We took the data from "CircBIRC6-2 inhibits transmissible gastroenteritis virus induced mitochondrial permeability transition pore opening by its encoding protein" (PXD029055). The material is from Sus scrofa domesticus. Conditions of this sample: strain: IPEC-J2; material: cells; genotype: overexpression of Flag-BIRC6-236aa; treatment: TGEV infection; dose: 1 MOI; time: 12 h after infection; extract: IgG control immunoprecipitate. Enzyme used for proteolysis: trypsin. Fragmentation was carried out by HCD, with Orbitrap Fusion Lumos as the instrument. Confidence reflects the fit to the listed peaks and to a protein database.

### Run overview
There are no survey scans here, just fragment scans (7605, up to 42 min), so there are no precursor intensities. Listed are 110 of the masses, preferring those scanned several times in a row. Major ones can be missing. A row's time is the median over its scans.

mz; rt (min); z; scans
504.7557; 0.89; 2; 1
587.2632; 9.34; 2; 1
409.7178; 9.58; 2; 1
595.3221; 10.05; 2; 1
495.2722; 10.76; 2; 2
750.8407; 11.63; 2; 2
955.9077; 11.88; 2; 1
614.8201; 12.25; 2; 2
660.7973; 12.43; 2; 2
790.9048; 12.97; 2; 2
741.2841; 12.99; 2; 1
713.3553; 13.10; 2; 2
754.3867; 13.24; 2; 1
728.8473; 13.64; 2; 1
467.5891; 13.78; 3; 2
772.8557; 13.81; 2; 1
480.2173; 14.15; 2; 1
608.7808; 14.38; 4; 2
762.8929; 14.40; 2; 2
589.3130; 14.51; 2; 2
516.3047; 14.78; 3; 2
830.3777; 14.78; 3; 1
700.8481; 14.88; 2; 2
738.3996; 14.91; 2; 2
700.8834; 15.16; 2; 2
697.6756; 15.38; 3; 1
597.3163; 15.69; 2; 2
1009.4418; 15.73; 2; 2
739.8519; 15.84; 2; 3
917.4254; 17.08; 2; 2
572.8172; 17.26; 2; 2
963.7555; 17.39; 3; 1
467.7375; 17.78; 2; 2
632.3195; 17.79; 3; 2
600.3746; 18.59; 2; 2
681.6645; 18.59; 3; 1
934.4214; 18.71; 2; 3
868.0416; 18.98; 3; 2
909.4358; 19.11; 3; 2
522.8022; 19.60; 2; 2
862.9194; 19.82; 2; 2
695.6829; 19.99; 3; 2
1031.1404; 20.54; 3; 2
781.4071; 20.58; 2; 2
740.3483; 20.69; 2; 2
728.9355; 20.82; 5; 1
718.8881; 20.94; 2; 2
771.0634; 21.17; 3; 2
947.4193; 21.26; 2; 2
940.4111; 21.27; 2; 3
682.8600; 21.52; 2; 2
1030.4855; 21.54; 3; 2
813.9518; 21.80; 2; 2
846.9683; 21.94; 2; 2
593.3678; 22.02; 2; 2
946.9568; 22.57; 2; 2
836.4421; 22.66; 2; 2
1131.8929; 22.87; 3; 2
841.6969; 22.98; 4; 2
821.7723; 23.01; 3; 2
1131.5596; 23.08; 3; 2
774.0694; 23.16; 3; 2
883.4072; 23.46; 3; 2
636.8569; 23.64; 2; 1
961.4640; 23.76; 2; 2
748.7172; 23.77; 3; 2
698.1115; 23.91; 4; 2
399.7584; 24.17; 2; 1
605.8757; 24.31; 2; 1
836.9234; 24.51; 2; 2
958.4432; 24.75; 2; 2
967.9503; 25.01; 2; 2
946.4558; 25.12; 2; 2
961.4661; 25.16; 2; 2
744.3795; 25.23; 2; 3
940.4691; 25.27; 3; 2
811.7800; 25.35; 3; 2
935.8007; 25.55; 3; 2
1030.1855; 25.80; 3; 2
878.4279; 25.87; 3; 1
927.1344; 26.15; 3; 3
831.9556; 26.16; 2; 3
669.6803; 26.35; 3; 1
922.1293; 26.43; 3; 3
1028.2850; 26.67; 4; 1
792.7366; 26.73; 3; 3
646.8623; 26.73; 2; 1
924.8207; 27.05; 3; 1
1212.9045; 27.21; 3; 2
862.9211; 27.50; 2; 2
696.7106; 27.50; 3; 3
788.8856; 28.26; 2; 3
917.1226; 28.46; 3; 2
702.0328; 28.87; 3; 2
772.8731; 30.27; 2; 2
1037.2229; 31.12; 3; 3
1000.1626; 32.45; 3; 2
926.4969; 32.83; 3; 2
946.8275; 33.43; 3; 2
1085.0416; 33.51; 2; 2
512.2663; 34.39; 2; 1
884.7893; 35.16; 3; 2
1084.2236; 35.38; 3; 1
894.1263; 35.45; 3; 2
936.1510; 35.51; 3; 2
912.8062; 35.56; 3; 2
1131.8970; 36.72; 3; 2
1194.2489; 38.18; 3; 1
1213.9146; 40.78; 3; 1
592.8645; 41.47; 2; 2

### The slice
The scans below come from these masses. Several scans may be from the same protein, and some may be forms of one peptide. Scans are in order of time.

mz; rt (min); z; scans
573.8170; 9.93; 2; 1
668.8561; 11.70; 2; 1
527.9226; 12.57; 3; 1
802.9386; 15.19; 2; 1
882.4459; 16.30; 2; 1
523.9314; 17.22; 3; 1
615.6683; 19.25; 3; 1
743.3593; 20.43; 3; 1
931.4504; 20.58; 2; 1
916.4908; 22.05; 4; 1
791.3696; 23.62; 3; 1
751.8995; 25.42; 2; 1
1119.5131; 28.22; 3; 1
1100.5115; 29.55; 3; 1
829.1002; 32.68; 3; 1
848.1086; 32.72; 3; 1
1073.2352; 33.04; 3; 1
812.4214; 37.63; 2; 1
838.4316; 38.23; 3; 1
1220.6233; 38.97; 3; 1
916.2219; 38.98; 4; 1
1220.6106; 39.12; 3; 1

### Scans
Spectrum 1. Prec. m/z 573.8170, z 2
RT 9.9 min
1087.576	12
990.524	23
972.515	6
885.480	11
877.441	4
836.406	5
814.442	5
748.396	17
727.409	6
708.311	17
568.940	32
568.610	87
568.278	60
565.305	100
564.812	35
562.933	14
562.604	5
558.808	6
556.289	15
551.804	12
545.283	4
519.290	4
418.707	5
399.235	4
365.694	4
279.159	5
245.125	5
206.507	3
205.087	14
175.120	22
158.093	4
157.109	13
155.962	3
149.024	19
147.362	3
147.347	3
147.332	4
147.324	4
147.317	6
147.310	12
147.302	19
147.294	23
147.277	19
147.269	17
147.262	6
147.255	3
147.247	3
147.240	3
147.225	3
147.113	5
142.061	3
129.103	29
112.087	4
Candidate: RLETQVSASR
Conf.: very high, 99%
Close rivals: none found
Assigned peaks: immonium R-NH3 at 112.087; y1-H2O at 157.109; y1-NH3 at 158.093; y1 at 175.120; y2-NH3 at 245.125; y7-H2O(2+) at 365.694; b3 at 399.235; y5 at 519.290; precursor-H2O(2+) at 564.812; precursor-NH3(2+) at 565.305; b6 at 727.409; y7 at 748.396; b7 at 814.442; y8 at 877.441; b8 at 885.480; b9 at 972.515; y9 at 990.524

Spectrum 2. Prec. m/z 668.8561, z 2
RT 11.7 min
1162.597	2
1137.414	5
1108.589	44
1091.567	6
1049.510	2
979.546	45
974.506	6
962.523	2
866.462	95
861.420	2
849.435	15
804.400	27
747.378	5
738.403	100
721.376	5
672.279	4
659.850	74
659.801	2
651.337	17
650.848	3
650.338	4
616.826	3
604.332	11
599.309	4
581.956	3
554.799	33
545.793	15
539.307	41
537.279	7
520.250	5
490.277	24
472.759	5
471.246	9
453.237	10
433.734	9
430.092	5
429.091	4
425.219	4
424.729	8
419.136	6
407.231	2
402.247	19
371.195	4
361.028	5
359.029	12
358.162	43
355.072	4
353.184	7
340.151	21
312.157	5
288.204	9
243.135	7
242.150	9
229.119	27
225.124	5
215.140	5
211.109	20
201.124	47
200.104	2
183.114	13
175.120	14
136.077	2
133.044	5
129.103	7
Candidate: EVELQAQHNLR
Conf.: very high, 99%
Close rivals: none found
Assigned peaks: y1 at 175.120; int. QA at 200.104; a2 at 201.124; b2-H2O at 211.109; int. EL-CO at 215.140; int. EL-H2O at 225.124; b2 at 229.119; int. LQ at 242.150; int. EL at 243.135; y2 at 288.204; b3-H2O at 340.151; int. ELQ-H2O at 353.184; b3 at 358.162; int. ELQ at 371.195; y3 at 402.247; y7-NH3(2+) at 425.219; y7(2+) at 433.734; b4-H2O at 453.237; b4 at 471.246; y8(2+) at 490.277; y4 at 539.307; y9-H2O(2+) at 545.793; y9(2+) at 554.799; b5 at 599.309; y10(2+) at 604.332; y5-NH3 at 650.338; precursor-H2O(2+) at 659.850; y6-NH3 at 721.376; y6 at 738.403; y7-NH3 at 849.435; y7 at 866.462; y8-NH3 at 962.523; y8 at 979.546; b9 at 1049.510; y9-NH3 at 1091.567; y9 at 1108.589; b10 at 1162.597

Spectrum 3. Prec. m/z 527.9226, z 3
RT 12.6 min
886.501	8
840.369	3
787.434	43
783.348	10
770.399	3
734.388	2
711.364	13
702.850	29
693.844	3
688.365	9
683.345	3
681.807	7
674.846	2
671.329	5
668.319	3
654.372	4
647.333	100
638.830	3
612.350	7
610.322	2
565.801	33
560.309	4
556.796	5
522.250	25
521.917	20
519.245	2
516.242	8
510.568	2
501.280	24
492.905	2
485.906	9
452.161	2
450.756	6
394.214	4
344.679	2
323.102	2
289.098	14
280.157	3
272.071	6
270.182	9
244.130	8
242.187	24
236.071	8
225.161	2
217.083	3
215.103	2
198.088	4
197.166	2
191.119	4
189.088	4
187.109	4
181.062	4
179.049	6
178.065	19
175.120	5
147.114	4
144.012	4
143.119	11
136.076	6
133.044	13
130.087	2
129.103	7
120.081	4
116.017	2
Candidate: C(+57.02)QYETLVENNRR
Conf.: very high, 99%
Close rivals: none found
Assigned peaks: a1 at 133.044; immonium Y at 136.076; y1 at 175.120; b2-NH3 at 272.071; y4(2+) at 280.157; b2 at 289.098; y5(2+) at 344.679; y6(2+) at 394.214; y7(2+) at 450.756; b3 at 452.161; y8(2+) at 501.280; precursor-H2O(3+) at 521.917; precursor-NH3(3+) at 522.250; y9-H2O(2+) at 556.796; y9(2+) at 565.801; y10(2+) at 647.333; y5-NH3 at 671.329; y11-NH3(2+) at 702.850; y11(2+) at 711.364; y6-NH3 at 770.399

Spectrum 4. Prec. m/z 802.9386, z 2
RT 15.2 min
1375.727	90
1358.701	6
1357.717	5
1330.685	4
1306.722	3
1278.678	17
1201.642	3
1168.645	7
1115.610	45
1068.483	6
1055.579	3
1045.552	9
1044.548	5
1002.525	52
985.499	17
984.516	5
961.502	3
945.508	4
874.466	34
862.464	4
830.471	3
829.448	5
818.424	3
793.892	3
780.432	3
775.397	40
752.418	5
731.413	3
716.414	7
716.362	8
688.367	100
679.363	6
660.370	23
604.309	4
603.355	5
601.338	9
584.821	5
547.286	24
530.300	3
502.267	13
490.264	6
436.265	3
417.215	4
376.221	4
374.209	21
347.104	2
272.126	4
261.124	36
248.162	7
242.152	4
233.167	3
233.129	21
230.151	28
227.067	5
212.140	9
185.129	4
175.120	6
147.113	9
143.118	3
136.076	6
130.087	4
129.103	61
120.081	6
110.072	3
Candidate: TKPYIQVDIGGGQTK
Conf.: very high, 99%
Close rivals: none found
Assigned peaks: y1-H2O at 129.103; y1-NH3 at 130.087; immonium Y at 136.076; y1 at 147.113; b2-H2O at 212.140; b2 at 230.151; int. PY-CO at 233.129; int. IQ at 242.152; y2 at 248.162; int. PY at 261.124; int. PYI at 374.209; y3 at 376.221; b4 at 490.264; int. PYIQ at 502.267; y6 at 547.286; int. PYIQV at 601.338; b5 at 603.355; y7 at 660.370; b13(2+) at 679.363; y13(2+) at 688.367; int. PYIQVD at 716.362; b6 at 731.413; y14(2+) at 752.418; y8 at 775.397; y9 at 874.466; b8 at 945.508; y10-H2O at 984.516; y10-NH3 at 985.499; y10 at 1002.525; b10 at 1115.610; y12 at 1278.678; b13 at 1357.717; y13-NH3 at 1358.701; y13 at 1375.727

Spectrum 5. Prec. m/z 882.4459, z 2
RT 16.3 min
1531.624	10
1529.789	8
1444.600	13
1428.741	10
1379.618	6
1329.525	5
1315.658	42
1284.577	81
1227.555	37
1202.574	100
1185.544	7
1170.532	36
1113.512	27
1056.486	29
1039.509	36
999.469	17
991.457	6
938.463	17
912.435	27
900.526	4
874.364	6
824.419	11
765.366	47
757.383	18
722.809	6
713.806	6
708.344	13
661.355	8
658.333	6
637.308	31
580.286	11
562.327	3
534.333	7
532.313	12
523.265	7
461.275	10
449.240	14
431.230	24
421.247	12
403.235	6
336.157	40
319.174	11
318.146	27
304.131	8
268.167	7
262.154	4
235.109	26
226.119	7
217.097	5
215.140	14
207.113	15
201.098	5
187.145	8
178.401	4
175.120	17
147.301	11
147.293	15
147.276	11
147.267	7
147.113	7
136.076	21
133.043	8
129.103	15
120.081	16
Candidate: YATLIYTNYEAGKEK
Conf.: very high, 99%
Close rivals: none found
Assigned peaks: y1-H2O at 129.103; immonium Y at 136.076; y1 at 147.113; int. TL-CO at 187.145; a2 at 207.113; int. TL at 215.140; b2-H2O at 217.097; b2 at 235.109; b3-H2O at 318.146; b3 at 336.157; a4 at 421.247; b4-H2O at 431.230; b4 at 449.240; y4 at 461.275; y5 at 532.313; a5 at 534.333; b5 at 562.327; y11(2+) at 658.333; y6 at 661.355; y7 at 824.419; y8 at 938.463; y9 at 1039.509; y10-NH3 at 1185.544; y10 at 1202.574; y11 at 1315.658; y12 at 1428.741; y13 at 1529.789

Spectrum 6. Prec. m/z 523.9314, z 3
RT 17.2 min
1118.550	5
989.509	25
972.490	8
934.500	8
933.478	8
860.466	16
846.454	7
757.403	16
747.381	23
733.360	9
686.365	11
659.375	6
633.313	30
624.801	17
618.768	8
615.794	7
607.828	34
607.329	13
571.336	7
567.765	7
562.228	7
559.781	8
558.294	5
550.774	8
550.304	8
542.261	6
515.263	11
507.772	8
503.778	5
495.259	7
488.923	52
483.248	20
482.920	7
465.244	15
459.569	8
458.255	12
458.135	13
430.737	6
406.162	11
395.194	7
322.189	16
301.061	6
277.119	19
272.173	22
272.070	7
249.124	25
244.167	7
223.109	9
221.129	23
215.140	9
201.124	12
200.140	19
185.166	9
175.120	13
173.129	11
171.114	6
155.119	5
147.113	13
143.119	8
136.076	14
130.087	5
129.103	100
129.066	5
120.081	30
Candidate: AKFEELNM(+57.02)DLFR
Conf.: very low, 15%
Close rivals: AKFE(+57.02)ELNMDLFR - very low, 10%; AKFEELNMD(+57.02)LFR - very low, 5%; another sequence or form - moderate, 70%
The site of the modification is ambiguous.
Assigned peaks under the best match: immonium F at 120.081; y1 at 175.120; b2 at 200.140; y2 at 322.189; y7(2+) at 483.248; y4 at 550.304; b10-H2O(2+) at 615.794; b10(2+) at 624.801

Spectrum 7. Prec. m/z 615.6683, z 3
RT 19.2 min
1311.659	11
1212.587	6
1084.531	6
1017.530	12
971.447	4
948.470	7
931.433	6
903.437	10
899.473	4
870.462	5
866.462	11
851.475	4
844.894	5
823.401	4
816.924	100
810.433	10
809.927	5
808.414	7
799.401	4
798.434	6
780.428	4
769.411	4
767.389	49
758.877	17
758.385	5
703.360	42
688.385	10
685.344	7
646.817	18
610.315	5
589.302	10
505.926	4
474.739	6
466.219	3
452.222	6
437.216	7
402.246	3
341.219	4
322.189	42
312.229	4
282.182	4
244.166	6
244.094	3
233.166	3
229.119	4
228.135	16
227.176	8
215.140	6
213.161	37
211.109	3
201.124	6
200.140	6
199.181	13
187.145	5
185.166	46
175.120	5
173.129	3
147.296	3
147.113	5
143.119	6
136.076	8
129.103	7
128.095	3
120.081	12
Candidate: LVVQIDNAKLAAD(+57.02)DFR
Conf.: very low, 35%
Close rivals: LVVQIDNAK(+57.02)LAADDFR - very low, 30%; another sequence or form - very low, 35%
The site of the modification is ambiguous.
Assigned peaks under the best match: immonium F at 120.081; y1 at 175.120; a2 at 185.166; int. AK at 200.140; int. ID-CO at 201.124; b2 at 213.161; int. VQ at 228.135; int. ID at 229.119; int. AD(+57.02) at 244.094; b3 at 312.229; y2 at 322.189; int. VQI at 341.219; y3 at 437.216; y10(2+) at 589.302; y11(2+) at 646.817; y12(2+) at 703.360; y13-H2O(2+) at 758.385; y13-NH3(2+) at 758.877; y13(2+) at 767.389; y14-NH3(2+) at 808.414; y14(2+) at 816.924; y15(2+) at 866.462

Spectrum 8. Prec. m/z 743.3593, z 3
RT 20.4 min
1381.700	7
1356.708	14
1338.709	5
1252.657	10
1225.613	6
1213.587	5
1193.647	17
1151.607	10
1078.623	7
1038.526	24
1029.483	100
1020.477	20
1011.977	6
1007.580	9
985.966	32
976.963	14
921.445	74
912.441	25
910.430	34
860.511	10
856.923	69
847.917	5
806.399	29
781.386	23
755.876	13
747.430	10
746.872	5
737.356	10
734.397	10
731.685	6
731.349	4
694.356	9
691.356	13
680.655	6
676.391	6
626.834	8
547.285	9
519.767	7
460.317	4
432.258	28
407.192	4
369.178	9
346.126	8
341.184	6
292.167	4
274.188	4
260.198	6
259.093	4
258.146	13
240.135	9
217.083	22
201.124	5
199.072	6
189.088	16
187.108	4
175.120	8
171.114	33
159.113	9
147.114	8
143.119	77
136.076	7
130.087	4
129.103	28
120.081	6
Candidate: GLSEETTEETLKESFDGSIR
Conf.: very high, 99%
Close rivals: none found
Assigned peaks: immonium F at 120.081; a2 at 143.119; b2 at 171.114; y1 at 175.120; int. SE-CO at 189.088; int. SE-H2O at 199.072; int. LS at 201.124; int. SE at 217.083; b3-H2O at 240.135; b3 at 258.146; int. EE at 259.093; int. SEE at 346.126; b4-H2O at 369.178; y4 at 432.258; y9(2+) at 519.767; y5 at 547.285; y11(2+) at 626.834; y12(2+) at 691.356; y6 at 694.356; precursor-H2O(3+) at 737.356; y13-H2O(2+) at 746.872; y13(2+) at 755.876; y7 at 781.386; y14(2+) at 806.399; y15-H2O(2+) at 847.917; y15(2+) at 856.923; y8 at 910.430; y16-H2O(2+) at 912.441; y16(2+) at 921.445; y17-H2O(2+) at 976.963; y17(2+) at 985.966; y18-H2O(2+) at 1020.477; y18(2+) at 1029.483; y9 at 1038.526; y10 at 1151.607; y11 at 1252.657; y12 at 1381.700
Another precursor seems to contribute: KYDAFLASESLIK, 2+, precursor 742.91. Ions: y1 at 147.114; y2 at 260.198; b2 at 292.167; b3 at 407.192; y4 at 460.317; y6 at 676.391; y7 at 747.430; y8 at 860.511; y9 at 1007.580; y10 at 1078.623; y11 at 1193.647; b11 at 1225.613; y12 at 1356.708

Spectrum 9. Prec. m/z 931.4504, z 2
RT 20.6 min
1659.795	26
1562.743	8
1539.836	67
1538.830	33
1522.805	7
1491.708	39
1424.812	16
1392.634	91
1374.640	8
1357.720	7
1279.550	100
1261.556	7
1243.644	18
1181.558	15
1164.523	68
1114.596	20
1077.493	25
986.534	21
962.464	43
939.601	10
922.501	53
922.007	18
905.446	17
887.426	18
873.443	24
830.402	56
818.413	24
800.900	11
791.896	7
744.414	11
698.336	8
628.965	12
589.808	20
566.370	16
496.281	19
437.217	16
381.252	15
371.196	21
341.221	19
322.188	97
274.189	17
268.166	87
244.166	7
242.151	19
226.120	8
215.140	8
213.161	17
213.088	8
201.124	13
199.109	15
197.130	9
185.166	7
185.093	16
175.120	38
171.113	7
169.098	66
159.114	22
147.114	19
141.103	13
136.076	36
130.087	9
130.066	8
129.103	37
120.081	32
Candidate: FNDELEQIELQNDVR
Conf.: high, 90%
Close rivals: none found
Assigned peaks: immonium F at 120.081; y1 at 175.120; y2 at 274.189; y6 at 744.414; y13-H2O(2+) at 791.896; y13(2+) at 800.900; y7 at 873.443; y8 at 986.534; y9 at 1114.596; y10 at 1243.644

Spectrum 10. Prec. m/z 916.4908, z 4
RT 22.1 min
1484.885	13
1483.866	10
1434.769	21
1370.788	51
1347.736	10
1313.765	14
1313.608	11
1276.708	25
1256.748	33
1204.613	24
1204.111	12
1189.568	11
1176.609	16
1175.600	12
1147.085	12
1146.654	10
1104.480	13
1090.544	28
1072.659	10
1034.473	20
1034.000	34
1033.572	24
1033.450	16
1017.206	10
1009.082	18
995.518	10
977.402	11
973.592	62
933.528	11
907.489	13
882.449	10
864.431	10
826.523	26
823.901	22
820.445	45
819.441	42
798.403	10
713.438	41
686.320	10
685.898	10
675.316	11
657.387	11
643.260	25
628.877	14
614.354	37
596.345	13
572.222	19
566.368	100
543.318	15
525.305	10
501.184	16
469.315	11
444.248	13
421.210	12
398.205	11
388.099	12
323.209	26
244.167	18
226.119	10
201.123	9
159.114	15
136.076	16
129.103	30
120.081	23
Candidate: VDKTVAPSTC(+57.02)SK(+14.02)PTC(+57.02)PPPELLGGPSVFIFPPKPK
Conf.: very low, 35%
Close rivals: another sequence or form - moderate, 65%
Assigned peaks: immonium F at 120.081; y1-H2O at 129.103; int. TV at 201.123; y2 at 244.167; int. PPK at 323.209; int. PPPE at 421.210; b4 at 444.248; y4 at 469.315; b5-H2O at 525.305; b5 at 543.318; y5 at 566.368; b6-H2O at 596.345; b6 at 614.354; y11(2+) at 628.877; y12(2+) at 657.387; int. PSTC(+57.02)SK(+14.02) at 675.316; y13(2+) at 685.898; y6 at 713.438; b15(2+) at 823.901; y7 at 826.523; b25(3+) at 864.431; y8 at 973.592; y19(2+) at 1009.082; y28(3+) at 1017.206; b19(2+) at 1034.000; y9 at 1072.659; b20(2+) at 1090.544; b21(2+) at 1147.085; b22(2+) at 1175.600; b23(2+) at 1204.111; b23(2+)+i at 1204.613; y11 at 1256.748; y12 at 1313.765; y13 at 1370.788; y14 at 1483.866

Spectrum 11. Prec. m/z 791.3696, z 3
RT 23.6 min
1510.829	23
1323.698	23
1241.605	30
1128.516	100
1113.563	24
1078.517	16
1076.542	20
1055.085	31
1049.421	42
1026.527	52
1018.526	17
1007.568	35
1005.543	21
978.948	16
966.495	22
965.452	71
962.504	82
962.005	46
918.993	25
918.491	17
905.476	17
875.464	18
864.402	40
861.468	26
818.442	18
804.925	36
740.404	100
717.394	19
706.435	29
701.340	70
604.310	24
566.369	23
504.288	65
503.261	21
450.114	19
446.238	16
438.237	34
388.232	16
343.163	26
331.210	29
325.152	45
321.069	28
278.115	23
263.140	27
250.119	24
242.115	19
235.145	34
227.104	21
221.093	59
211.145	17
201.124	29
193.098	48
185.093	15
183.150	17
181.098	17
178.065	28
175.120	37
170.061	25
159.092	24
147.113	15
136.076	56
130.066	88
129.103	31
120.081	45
Candidate: C(+57.02)C(+57.02)ESNLEPLFS(+27.99)GYIETLRR
Conf.: very low, 35%
Close rivals: another sequence or form - moderate, 65%
Assigned peaks: immonium F at 120.081; immonium Y at 136.076; y1 at 175.120; b2 at 321.069; b3 at 450.114; y8(2+) at 504.288; y12(2+) at 740.404; y13(2+) at 804.925; y14(2+) at 861.468; y15(2+) at 918.491; y15(2+)+i at 918.993; y16(2+) at 962.005; y16(2+)+i at 962.504; y8 at 1007.568; y17(2+) at 1026.527

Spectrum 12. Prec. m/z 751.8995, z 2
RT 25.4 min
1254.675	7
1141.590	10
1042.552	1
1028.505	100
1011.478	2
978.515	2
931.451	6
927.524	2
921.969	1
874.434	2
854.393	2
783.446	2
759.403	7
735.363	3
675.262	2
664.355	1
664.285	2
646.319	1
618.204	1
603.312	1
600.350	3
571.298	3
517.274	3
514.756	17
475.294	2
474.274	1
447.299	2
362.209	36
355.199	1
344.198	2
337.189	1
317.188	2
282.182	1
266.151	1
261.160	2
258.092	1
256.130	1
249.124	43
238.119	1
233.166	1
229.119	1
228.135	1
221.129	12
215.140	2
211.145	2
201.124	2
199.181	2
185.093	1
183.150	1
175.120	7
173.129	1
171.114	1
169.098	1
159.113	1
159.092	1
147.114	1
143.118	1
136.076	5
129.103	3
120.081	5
Candidate: TFLLPGDLENLDR
Conf.: very high, 99%
Close rivals: none found
Assigned peaks: immonium F at 120.081; y1 at 175.120; int. LP-CO at 183.150; int. DL-CO at 201.124; int. LP at 211.145; a2 at 221.129; int. NL at 228.135; int. DL at 229.119; int. FL-CO at 233.166; b2 at 249.124; int. FL at 261.160; b3-H2O at 344.198; b3 at 362.209; a4 at 447.299; b4 at 475.294; y9(2+) at 514.756; y4 at 517.274; y10(2+) at 571.298; y5 at 646.319; y6 at 759.403; y7 at 874.434; y8 at 931.451; y9-NH3 at 1011.478; y9 at 1028.505; y10 at 1141.590; y11 at 1254.675

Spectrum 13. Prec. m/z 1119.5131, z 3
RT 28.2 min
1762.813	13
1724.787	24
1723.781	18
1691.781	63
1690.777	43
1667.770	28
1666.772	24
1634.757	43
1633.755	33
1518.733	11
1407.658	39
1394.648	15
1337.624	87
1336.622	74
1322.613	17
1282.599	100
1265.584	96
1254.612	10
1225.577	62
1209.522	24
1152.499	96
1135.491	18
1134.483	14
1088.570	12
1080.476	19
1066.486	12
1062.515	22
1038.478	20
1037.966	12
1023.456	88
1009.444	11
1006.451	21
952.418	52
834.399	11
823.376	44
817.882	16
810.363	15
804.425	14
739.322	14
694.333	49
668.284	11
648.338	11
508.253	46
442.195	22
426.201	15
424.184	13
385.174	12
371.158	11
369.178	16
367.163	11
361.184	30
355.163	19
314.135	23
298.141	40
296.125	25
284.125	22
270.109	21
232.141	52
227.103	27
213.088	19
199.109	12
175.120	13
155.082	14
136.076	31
Candidate: KSDLFQDDLYPD(+57.02)TAGPEAALEAEEWFEGR
Conf.: very low, 25%
Close rivals: (+57.02)-KSDLFQDDLYPDTAGPEAALEAEEWFEGR - very low, 20%; KSD(+57.02)LFQDDLYPDTAGPEAALEAEEWFEGR - very low, 10%; K(+57.02)SDLFQDDLYPDTAGPEAALEAEEWFEGR - very low, 10%; another sequence or form - very low, 35%
The site of the modification is ambiguous.
Assigned peaks under the best match: immonium Y at 136.076; int. GP at 155.082; y1 at 175.120; b2-NH3 at 199.109; int. PE at 227.103; y2 at 232.141; int. PD(+57.02) at 270.109; int. GPE at 284.125; int. PEA at 298.141; b3-NH3 at 314.135; int. AGPE at 355.163; y3 at 361.184; int. PEAA at 369.178; int. PD(+57.02)T at 371.158; int. PD(+57.02)TA at 442.195; y4 at 508.253; y5 at 694.333; y6 at 823.376; b7 at 834.399; y7 at 952.418; y18-NH3(2+) at 1009.444; y8 at 1023.456; b19-NH3(2+) at 1037.966; b9 at 1062.515; y19(2+) at 1066.486; y9-H2O at 1134.483; y9-H2O+i at 1135.491; y9 at 1152.499; b10 at 1225.577; y10 at 1265.584; y11 at 1336.622; y11+i at 1337.624; y12 at 1407.658; y14 at 1633.755; y14+i at 1634.757; b14 at 1666.772; b14+i at 1667.770; y15 at 1690.777; y15+i at 1691.781; b15 at 1723.781; b15+i at 1724.787

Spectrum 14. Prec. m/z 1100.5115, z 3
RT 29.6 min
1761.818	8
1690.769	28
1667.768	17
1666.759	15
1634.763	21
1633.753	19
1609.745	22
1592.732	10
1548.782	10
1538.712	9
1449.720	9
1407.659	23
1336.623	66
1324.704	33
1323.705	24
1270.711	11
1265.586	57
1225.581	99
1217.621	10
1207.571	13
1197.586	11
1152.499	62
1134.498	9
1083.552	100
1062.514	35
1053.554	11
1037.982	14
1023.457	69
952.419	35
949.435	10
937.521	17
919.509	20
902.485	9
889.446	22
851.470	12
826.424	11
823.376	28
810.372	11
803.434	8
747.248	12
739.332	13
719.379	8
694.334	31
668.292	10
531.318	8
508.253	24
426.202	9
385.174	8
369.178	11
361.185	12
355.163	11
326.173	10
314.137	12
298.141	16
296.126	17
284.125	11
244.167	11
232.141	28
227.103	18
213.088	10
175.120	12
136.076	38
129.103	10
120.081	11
Candidate: KSDLFQDDLYPDTAGPEAALEAEEWFEGR
Conf.: very high, 99%
Close rivals: none found
Assigned peaks: immonium F at 120.081; immonium Y at 136.076; y1 at 175.120; int. PD at 213.088; int. PE at 227.103; y2 at 232.141; int. GPE at 284.125; int. PEA at 298.141; b3-NH3 at 314.137; int. AGPE at 355.163; y3 at 361.185; int. PEAA at 369.178; int. PDTA at 385.174; y4 at 508.253; y5 at 694.334; b6 at 719.379; y6 at 823.376; b8 at 949.435; y7 at 952.419; y8 at 1023.457; y19(2+) at 1037.982; b9 at 1062.514; y9-H2O at 1134.498; y9 at 1152.499; a10 at 1197.586; b10-H2O at 1207.571; b10 at 1225.581; y10 at 1265.586; y11 at 1336.623; y12 at 1407.659; b13 at 1538.712; b14-NH3 at 1592.732; b14 at 1609.745; y14 at 1633.753; y14+i at 1634.763; b15 at 1666.759; b15+i at 1667.768; y15 at 1690.769; y16 at 1761.818

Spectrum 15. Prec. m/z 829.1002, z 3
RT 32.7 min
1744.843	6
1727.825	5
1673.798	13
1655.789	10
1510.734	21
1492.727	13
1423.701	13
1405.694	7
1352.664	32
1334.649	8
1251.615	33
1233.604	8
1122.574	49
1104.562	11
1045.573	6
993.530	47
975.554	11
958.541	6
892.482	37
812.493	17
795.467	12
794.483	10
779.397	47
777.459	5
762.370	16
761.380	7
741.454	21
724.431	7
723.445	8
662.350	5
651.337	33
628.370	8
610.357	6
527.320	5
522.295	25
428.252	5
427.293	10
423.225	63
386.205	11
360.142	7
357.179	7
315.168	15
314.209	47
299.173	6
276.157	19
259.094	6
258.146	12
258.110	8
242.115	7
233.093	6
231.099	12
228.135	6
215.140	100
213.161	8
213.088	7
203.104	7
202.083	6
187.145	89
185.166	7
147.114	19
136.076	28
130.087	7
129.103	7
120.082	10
Candidate: TLVLSNLAYSATEETLQEVFEK
Conf.: very high, 99%
Close rivals: none found
Assigned peaks: immonium F at 120.082; y1-H2O at 129.103; y1-NH3 at 130.087; immonium Y at 136.076; y1 at 147.114; int. LV-CO at 185.166; a2 at 187.145; int. SN at 202.083; int. TE-CO at 203.104; int. TE-H2O at 213.088; int. LV at 213.161; b2 at 215.140; int. NL at 228.135; int. TE at 231.099; int. QE at 258.110; y2-H2O at 258.146; int. EE at 259.094; y2 at 276.157; int. NLA at 299.173; b3 at 314.209; int. LSN at 315.168; int. QEV at 357.179; int. TEE at 360.142; int. SNLA at 386.205; y3 at 423.225; b4 at 427.293; int. LSNL at 428.252; y4 at 522.295; b6-H2O at 610.357; b6 at 628.370; y5 at 651.337; b7-H2O at 723.445; b7-NH3 at 724.431; b7 at 741.454; y6-H2O at 761.380; y6-NH3 at 762.370; y6 at 779.397; b8-H2O at 794.483; b8-NH3 at 795.467; b8 at 812.493; y7 at 892.482; b9 at 975.554; y8 at 993.530; y9-H2O at 1104.562; y9 at 1122.574; y10-H2O at 1233.604; y10 at 1251.615; y11-H2O at 1334.649; y11 at 1352.664; y12-H2O at 1405.694; y12 at 1423.701; y13 at 1510.734; y14-H2O at 1655.789; y14 at 1673.798; y15 at 1744.843

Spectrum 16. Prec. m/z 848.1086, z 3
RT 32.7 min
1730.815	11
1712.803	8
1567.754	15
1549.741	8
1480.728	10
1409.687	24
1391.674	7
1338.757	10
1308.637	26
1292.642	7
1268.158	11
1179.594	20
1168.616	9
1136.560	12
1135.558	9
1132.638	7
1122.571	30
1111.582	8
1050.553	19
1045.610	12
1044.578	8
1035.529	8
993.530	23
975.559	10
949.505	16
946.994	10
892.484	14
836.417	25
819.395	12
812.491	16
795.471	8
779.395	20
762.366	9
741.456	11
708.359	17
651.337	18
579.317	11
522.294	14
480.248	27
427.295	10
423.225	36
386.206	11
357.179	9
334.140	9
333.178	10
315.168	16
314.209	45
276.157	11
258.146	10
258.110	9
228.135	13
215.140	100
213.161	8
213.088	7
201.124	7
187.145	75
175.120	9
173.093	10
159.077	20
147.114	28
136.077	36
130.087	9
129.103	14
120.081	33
Candidate: TLVLSNLAYSATEETLQE(+57.02)VFEK
Conf.: very low, 25%
Close rivals: TLVLSNLAYSATEE(+57.02)TLQEVFEK - very low, 15%; TLVLSNLAYSATEETLQEVFE(+57.02)K - very low, 15%; TLVLSNLAYSATE(+57.02)ETLQEVFEK - very low, 15%; another sequence or form - very low, 30%
The site of the modification is ambiguous.
Assigned peaks under the best match: immonium F at 120.081; y1-H2O at 129.103; y1-NH3 at 130.087; immonium Y at 136.077; y1 at 147.114; int. SA at 159.077; int. AT at 173.093; a2 at 187.145; int. LS at 201.124; int. LV at 213.161; b2 at 215.140; int. NL at 228.135; y2-H2O at 258.146; y2 at 276.157; b3 at 314.209; int. LSN at 315.168; int. SNLA at 386.206; y3 at 423.225; b4 at 427.295; y4 at 522.294; y5 at 708.359; b7 at 741.456; b8-NH3 at 795.471; b8 at 812.491; y6-NH3 at 819.395; y6 at 836.417; y7 at 949.505; b9 at 975.559; b10-H2O at 1044.578; y8 at 1050.553; y9 at 1179.594; y10 at 1308.637; y11-H2O at 1391.674; y11 at 1409.687; y12 at 1480.728; y13-H2O at 1549.741; y13 at 1567.754; y14-H2O at 1712.803; y14 at 1730.815

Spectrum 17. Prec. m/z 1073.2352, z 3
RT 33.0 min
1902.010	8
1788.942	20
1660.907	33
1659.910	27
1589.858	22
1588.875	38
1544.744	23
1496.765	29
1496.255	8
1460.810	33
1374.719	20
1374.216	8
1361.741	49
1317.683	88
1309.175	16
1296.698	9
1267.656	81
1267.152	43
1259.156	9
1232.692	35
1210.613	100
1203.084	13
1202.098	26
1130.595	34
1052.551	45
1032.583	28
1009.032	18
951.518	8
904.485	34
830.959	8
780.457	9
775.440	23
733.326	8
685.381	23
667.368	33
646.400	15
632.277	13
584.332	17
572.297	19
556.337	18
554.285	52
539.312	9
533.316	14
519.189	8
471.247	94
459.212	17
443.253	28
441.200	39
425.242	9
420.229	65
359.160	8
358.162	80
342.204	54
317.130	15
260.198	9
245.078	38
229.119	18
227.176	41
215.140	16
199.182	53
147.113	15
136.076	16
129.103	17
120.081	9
Candidate: ILDELTLC(+57.02)RSDLEAQVESLKEELLC(+57.02)LK
Conf.: very high, 99%
Close rivals: none found
Assigned peaks: y1-H2O at 129.103; y1 at 147.113; a2 at 199.182; int. LT at 215.140; b2 at 227.176; int. LD at 229.119; int. DE at 245.078; y2 at 260.198; b3 at 342.204; int. LDE at 358.162; y3 at 420.229; a4 at 443.253; int. DELT at 459.212; b4 at 471.247; y4 at 533.316; a5 at 556.337; b5 at 584.332; y5 at 646.400; b6-H2O at 667.368; b6 at 685.381; y6 at 775.440; b7-H2O at 780.457; y7 at 904.485; y16(2+) at 951.518; y17(2+) at 1009.032; y8 at 1032.583; y18(2+) at 1052.551; y19(2+) at 1130.595; y20-NH3(2+) at 1202.098; y20(2+) at 1210.613; y10 at 1232.692; y21(2+) at 1267.152; y21(2+)+i at 1267.656; y22-NH3(2+) at 1309.175; y22(2+) at 1317.683; y11 at 1361.741; y23(2+) at 1374.216; y23(2+)+i at 1374.719; y12 at 1460.810; y25(2+) at 1496.255; y13 at 1588.875; y14 at 1659.910; y14+i at 1660.907; y15 at 1788.942; y16 at 1902.010

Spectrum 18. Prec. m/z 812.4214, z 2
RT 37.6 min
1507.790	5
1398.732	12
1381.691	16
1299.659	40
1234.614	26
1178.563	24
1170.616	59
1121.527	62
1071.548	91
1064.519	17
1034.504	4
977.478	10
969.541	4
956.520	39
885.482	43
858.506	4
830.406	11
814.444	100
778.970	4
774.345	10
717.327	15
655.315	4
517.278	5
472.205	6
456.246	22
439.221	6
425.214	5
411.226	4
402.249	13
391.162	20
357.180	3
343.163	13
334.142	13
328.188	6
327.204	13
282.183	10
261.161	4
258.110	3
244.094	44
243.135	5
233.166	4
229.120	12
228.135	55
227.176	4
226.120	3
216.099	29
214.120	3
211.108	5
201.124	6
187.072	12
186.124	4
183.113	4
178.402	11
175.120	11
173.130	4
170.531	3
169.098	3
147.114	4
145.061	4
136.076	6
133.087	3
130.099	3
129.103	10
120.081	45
Candidate: no reliable match

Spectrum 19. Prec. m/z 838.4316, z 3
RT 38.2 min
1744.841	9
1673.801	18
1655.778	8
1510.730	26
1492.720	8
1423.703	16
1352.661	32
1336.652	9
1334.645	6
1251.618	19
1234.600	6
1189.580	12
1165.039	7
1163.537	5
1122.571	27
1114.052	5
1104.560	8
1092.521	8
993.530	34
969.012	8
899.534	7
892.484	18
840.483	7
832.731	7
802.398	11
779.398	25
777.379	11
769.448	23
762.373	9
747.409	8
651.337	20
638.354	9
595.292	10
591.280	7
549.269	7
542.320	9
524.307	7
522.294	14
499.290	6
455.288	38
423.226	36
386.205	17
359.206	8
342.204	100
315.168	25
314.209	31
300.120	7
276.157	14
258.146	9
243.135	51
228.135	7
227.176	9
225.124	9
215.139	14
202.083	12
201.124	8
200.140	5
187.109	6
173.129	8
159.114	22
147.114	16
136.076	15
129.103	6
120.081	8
Relative to scan 15, the neutral mass is about 27.99 Da heavier. The peaks in common include that scan's y8, y9, y10, y11, y12, y13, y14 and y15. Shifted by that mass: that scan's b2 to 243.135, b3 to 342.204, b4 to 455.288, b7 to 769.448, b8 to 840.483.
Candidate: (+27.99)-TLVLSNLAYSATEETLQEVFEK
Conf.: high, 90%
Close rivals: none found
Assigned peaks: immonium F at 120.081; y1-H2O at 129.103; immonium Y at 136.076; y1 at 147.114; int. LS-CO at 173.129; int. NL-CO at 200.140; int. LS at 201.124; int. SN at 202.083; a2 at 215.139; b2-H2O at 225.124; int. NL at 228.135; b2 at 243.135; y2-H2O at 258.146; y2 at 276.157; a3 at 314.209; int. LSN at 315.168; b3 at 342.204; int. SNLA at 386.205; y3 at 423.226; b4 at 455.288; y4 at 522.294; b5-H2O at 524.307; b5 at 542.320; b6-H2O at 638.354; y5 at 651.337; y6-NH3 at 762.373; b7 at 769.448; y6 at 779.398; b8 at 840.483; y7 at 892.484; y8 at 993.530; y9-H2O at 1104.560; y9 at 1122.571; y10-NH3 at 1234.600; y10 at 1251.618; y11-H2O at 1334.645; y11 at 1352.661; y12 at 1423.703; y13-H2O at 1492.720; y13 at 1510.730; y14-H2O at 1655.778; y14 at 1673.801; y15 at 1744.841

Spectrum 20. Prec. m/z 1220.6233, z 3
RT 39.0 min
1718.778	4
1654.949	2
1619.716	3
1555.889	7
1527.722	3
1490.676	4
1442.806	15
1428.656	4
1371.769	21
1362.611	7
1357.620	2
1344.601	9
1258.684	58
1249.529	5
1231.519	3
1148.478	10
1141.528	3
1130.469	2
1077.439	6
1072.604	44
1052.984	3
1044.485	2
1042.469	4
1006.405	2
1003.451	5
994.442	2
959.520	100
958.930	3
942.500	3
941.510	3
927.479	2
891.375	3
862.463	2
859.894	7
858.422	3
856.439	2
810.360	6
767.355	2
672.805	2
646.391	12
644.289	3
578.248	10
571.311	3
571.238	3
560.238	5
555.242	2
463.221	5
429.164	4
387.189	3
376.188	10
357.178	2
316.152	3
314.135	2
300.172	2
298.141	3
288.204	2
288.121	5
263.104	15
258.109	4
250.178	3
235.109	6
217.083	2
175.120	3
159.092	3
Candidate: DFLSDPDTDAATIQEVSEAVLALWLPTDSATVLR
Conf.: very high, 99%
Close rivals: none found
Assigned peaks: immonium W at 159.092; y1 at 175.120; int. DT at 217.083; a2 at 235.109; int. QE at 258.109; b2 at 263.104; int. TDA at 288.121; y2 at 288.204; int. LSD-H2O at 298.141; int. LW at 300.172; int. PDT at 314.135; int. LSD at 316.152; int. QEV at 357.178; b3 at 376.188; int. VSEA at 387.189; int. DPDT at 429.164; b4 at 463.221; b5-H2O at 560.238; int. PDTDAA at 571.238; b5 at 578.248; y6 at 646.391; y8 at 862.463; b8 at 891.375; y9-H2O at 941.510; y9-NH3 at 942.500; y9 at 959.520; b9 at 1006.405; y10 at 1072.604; b10 at 1077.439; b11-H2O at 1130.469; b11 at 1148.478; b12-H2O at 1231.519; b12 at 1249.529; y11 at 1258.684; b13-H2O at 1344.601; b13 at 1362.611; y12 at 1371.769; y13 at 1442.806; b14 at 1490.676; y14 at 1555.889; b15 at 1619.716; y15 at 1654.949; b16 at 1718.778

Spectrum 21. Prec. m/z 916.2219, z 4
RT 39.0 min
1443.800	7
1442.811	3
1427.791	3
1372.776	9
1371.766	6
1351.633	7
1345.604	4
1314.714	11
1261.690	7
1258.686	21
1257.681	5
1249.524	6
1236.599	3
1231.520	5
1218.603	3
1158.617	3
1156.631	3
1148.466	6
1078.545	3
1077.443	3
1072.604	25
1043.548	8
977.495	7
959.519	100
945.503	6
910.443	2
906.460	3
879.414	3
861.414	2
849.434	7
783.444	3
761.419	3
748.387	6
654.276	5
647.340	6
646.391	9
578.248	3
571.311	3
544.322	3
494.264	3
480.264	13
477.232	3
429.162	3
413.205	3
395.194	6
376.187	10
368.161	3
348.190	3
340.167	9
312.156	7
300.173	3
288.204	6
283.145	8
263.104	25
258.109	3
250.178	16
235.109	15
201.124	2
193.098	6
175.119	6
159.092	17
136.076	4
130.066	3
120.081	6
Candidate: DFLSDPDTDAATIQEVSEAVLALWLPTDSATVLR picked at isotope +2
Conf.: high, 90%
Close rivals: none found
Assigned peaks: immonium F at 120.081; immonium W at 159.092; y1 at 175.119; int. LS at 201.124; a2 at 235.109; int. QE at 258.109; b2 at 263.104; y2 at 288.204; int. LW at 300.173; a3 at 348.190; b3 at 376.187; int. LSDP at 413.205; int. DPDT at 429.162; y9(2+) at 480.264; b5 at 578.248; y6 at 646.391; y7 at 761.419; y9 at 959.519; y10 at 1072.604; b10 at 1077.443; b12-H2O at 1231.520; b12 at 1249.524; y11 at 1258.686; y12 at 1371.766; y12+i at 1372.776; y13 at 1442.811

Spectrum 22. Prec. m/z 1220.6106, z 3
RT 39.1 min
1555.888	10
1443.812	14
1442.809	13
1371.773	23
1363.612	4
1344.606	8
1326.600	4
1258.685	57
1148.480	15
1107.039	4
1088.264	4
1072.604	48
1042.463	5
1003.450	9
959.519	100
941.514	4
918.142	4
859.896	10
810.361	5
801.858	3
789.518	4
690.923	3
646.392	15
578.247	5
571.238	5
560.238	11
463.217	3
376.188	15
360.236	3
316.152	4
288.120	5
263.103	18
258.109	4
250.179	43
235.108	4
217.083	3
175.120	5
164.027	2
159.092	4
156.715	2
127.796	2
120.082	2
The same precursor as scan 20 and at about the same time. Shared peaks include that scan's y1, y6, y9, y10, y11, y12, y13 and y14.
Candidate: DFLSDPDTDAATIQEVSEAVLALWLPTDSATVLR
Conf.: high, 90%
Close rivals: none found
Assigned peaks: immonium F at 120.082; immonium W at 159.092; y1 at 175.120; int. DT at 217.083; a2 at 235.108; int. QE at 258.109; b2 at 263.103; int. TDA at 288.120; int. LSD at 316.152; b3 at 376.188; b4 at 463.217; b5-H2O at 560.238; int. PDTDAA at 571.238; b5 at 578.247; y6 at 646.392; y9-H2O at 941.514; y9 at 959.519; y10 at 1072.604; b11 at 1148.480; y11 at 1258.685; b13-H2O at 1344.606; y12 at 1371.773; y13 at 1442.809; y13+i at 1443.812; y14 at 1555.888

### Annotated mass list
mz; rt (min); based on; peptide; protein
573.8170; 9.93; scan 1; RLETQVSASR; LAMB3
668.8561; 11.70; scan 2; EVELQAQHNLR; -
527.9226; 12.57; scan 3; C(+57.02)QYETLVENNRR; -
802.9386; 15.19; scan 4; TKPYIQVDIGGGQTK; Endoplasmic reticulum chaperone BIP (A0A4X1UFV5)
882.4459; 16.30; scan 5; YATLIYTNYEAGKEK; GSTP1
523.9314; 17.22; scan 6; AKFEELNM(+57.02)DLFR (only a guess); Endoplasmic reticulum chaperone BIP (A0A4X1UFV5), if the peptide is right
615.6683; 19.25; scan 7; LVVQIDNAKLAAD(+57.02)DFR (only a guess); -
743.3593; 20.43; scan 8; GLSEETTEETLKESFDGSIR; Nucleolin (A0A480E602)
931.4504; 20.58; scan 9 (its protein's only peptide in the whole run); FNDELEQIELQNDVR; TMA16 (rests on one peptide)
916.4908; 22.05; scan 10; VDKTVAPSTC(+57.02)SK(+14.02)PTC(+57.02)PPPELLGGPSVFIFPPKPK (only a guess); -
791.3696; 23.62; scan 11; C(+57.02)C(+57.02)ESNLEPLFS(+27.99)GYIETLRR (only a guess); -
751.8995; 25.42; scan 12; TFLLPGDLENLDR; LAMB3
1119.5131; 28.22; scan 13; KSDLFQDDLYPD(+57.02)TAGPEAALEAEEWFEGR (only a guess); CORO1C, if the peptide is right
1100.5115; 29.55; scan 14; KSDLFQDDLYPDTAGPEAALEAEEWFEGR; CORO1C
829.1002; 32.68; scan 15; TLVLSNLAYSATEETLQEVFEK; Nucleolin (A0A480E602)
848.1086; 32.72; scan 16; TLVLSNLAYSATEETLQE(+57.02)VFEK (only a guess); Nucleolin (A0A480E602), if the peptide is right
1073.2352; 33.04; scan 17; ILDELTLC(+57.02)RSDLEAQVESLKEELLC(+57.02)LK; -
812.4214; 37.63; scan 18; unknown; -
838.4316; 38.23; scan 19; (+27.99)-TLVLSNLAYSATEETLQEVFEK; Nucleolin (A0A480E602)
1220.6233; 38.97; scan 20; DFLSDPDTDAATIQEVSEAVLALWLPTDSATVLR; LAMB3
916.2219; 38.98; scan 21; DFLSDPDTDAATIQEVSEAVLALWLPTDSATVLR picked at isotope +2; LAMB3
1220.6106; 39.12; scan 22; DFLSDPDTDAATIQEVSEAVLALWLPTDSATVLR; LAMB3

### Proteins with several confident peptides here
- Scans 1, 12, 20, 21 and 22: 3 peptides of Laminin subunit beta-3 (LAMB3, A0A8D1P5G4). These scans cover residues 676-688, 870-879 and 898-931 of its 1173 residues.
- Scans 8, 15 and 19: 2 peptides of Nucleolin (A0A480E602). These scans cover residues 500-521 and 591-610 of its 794 residues. Scan 16 may belong here too.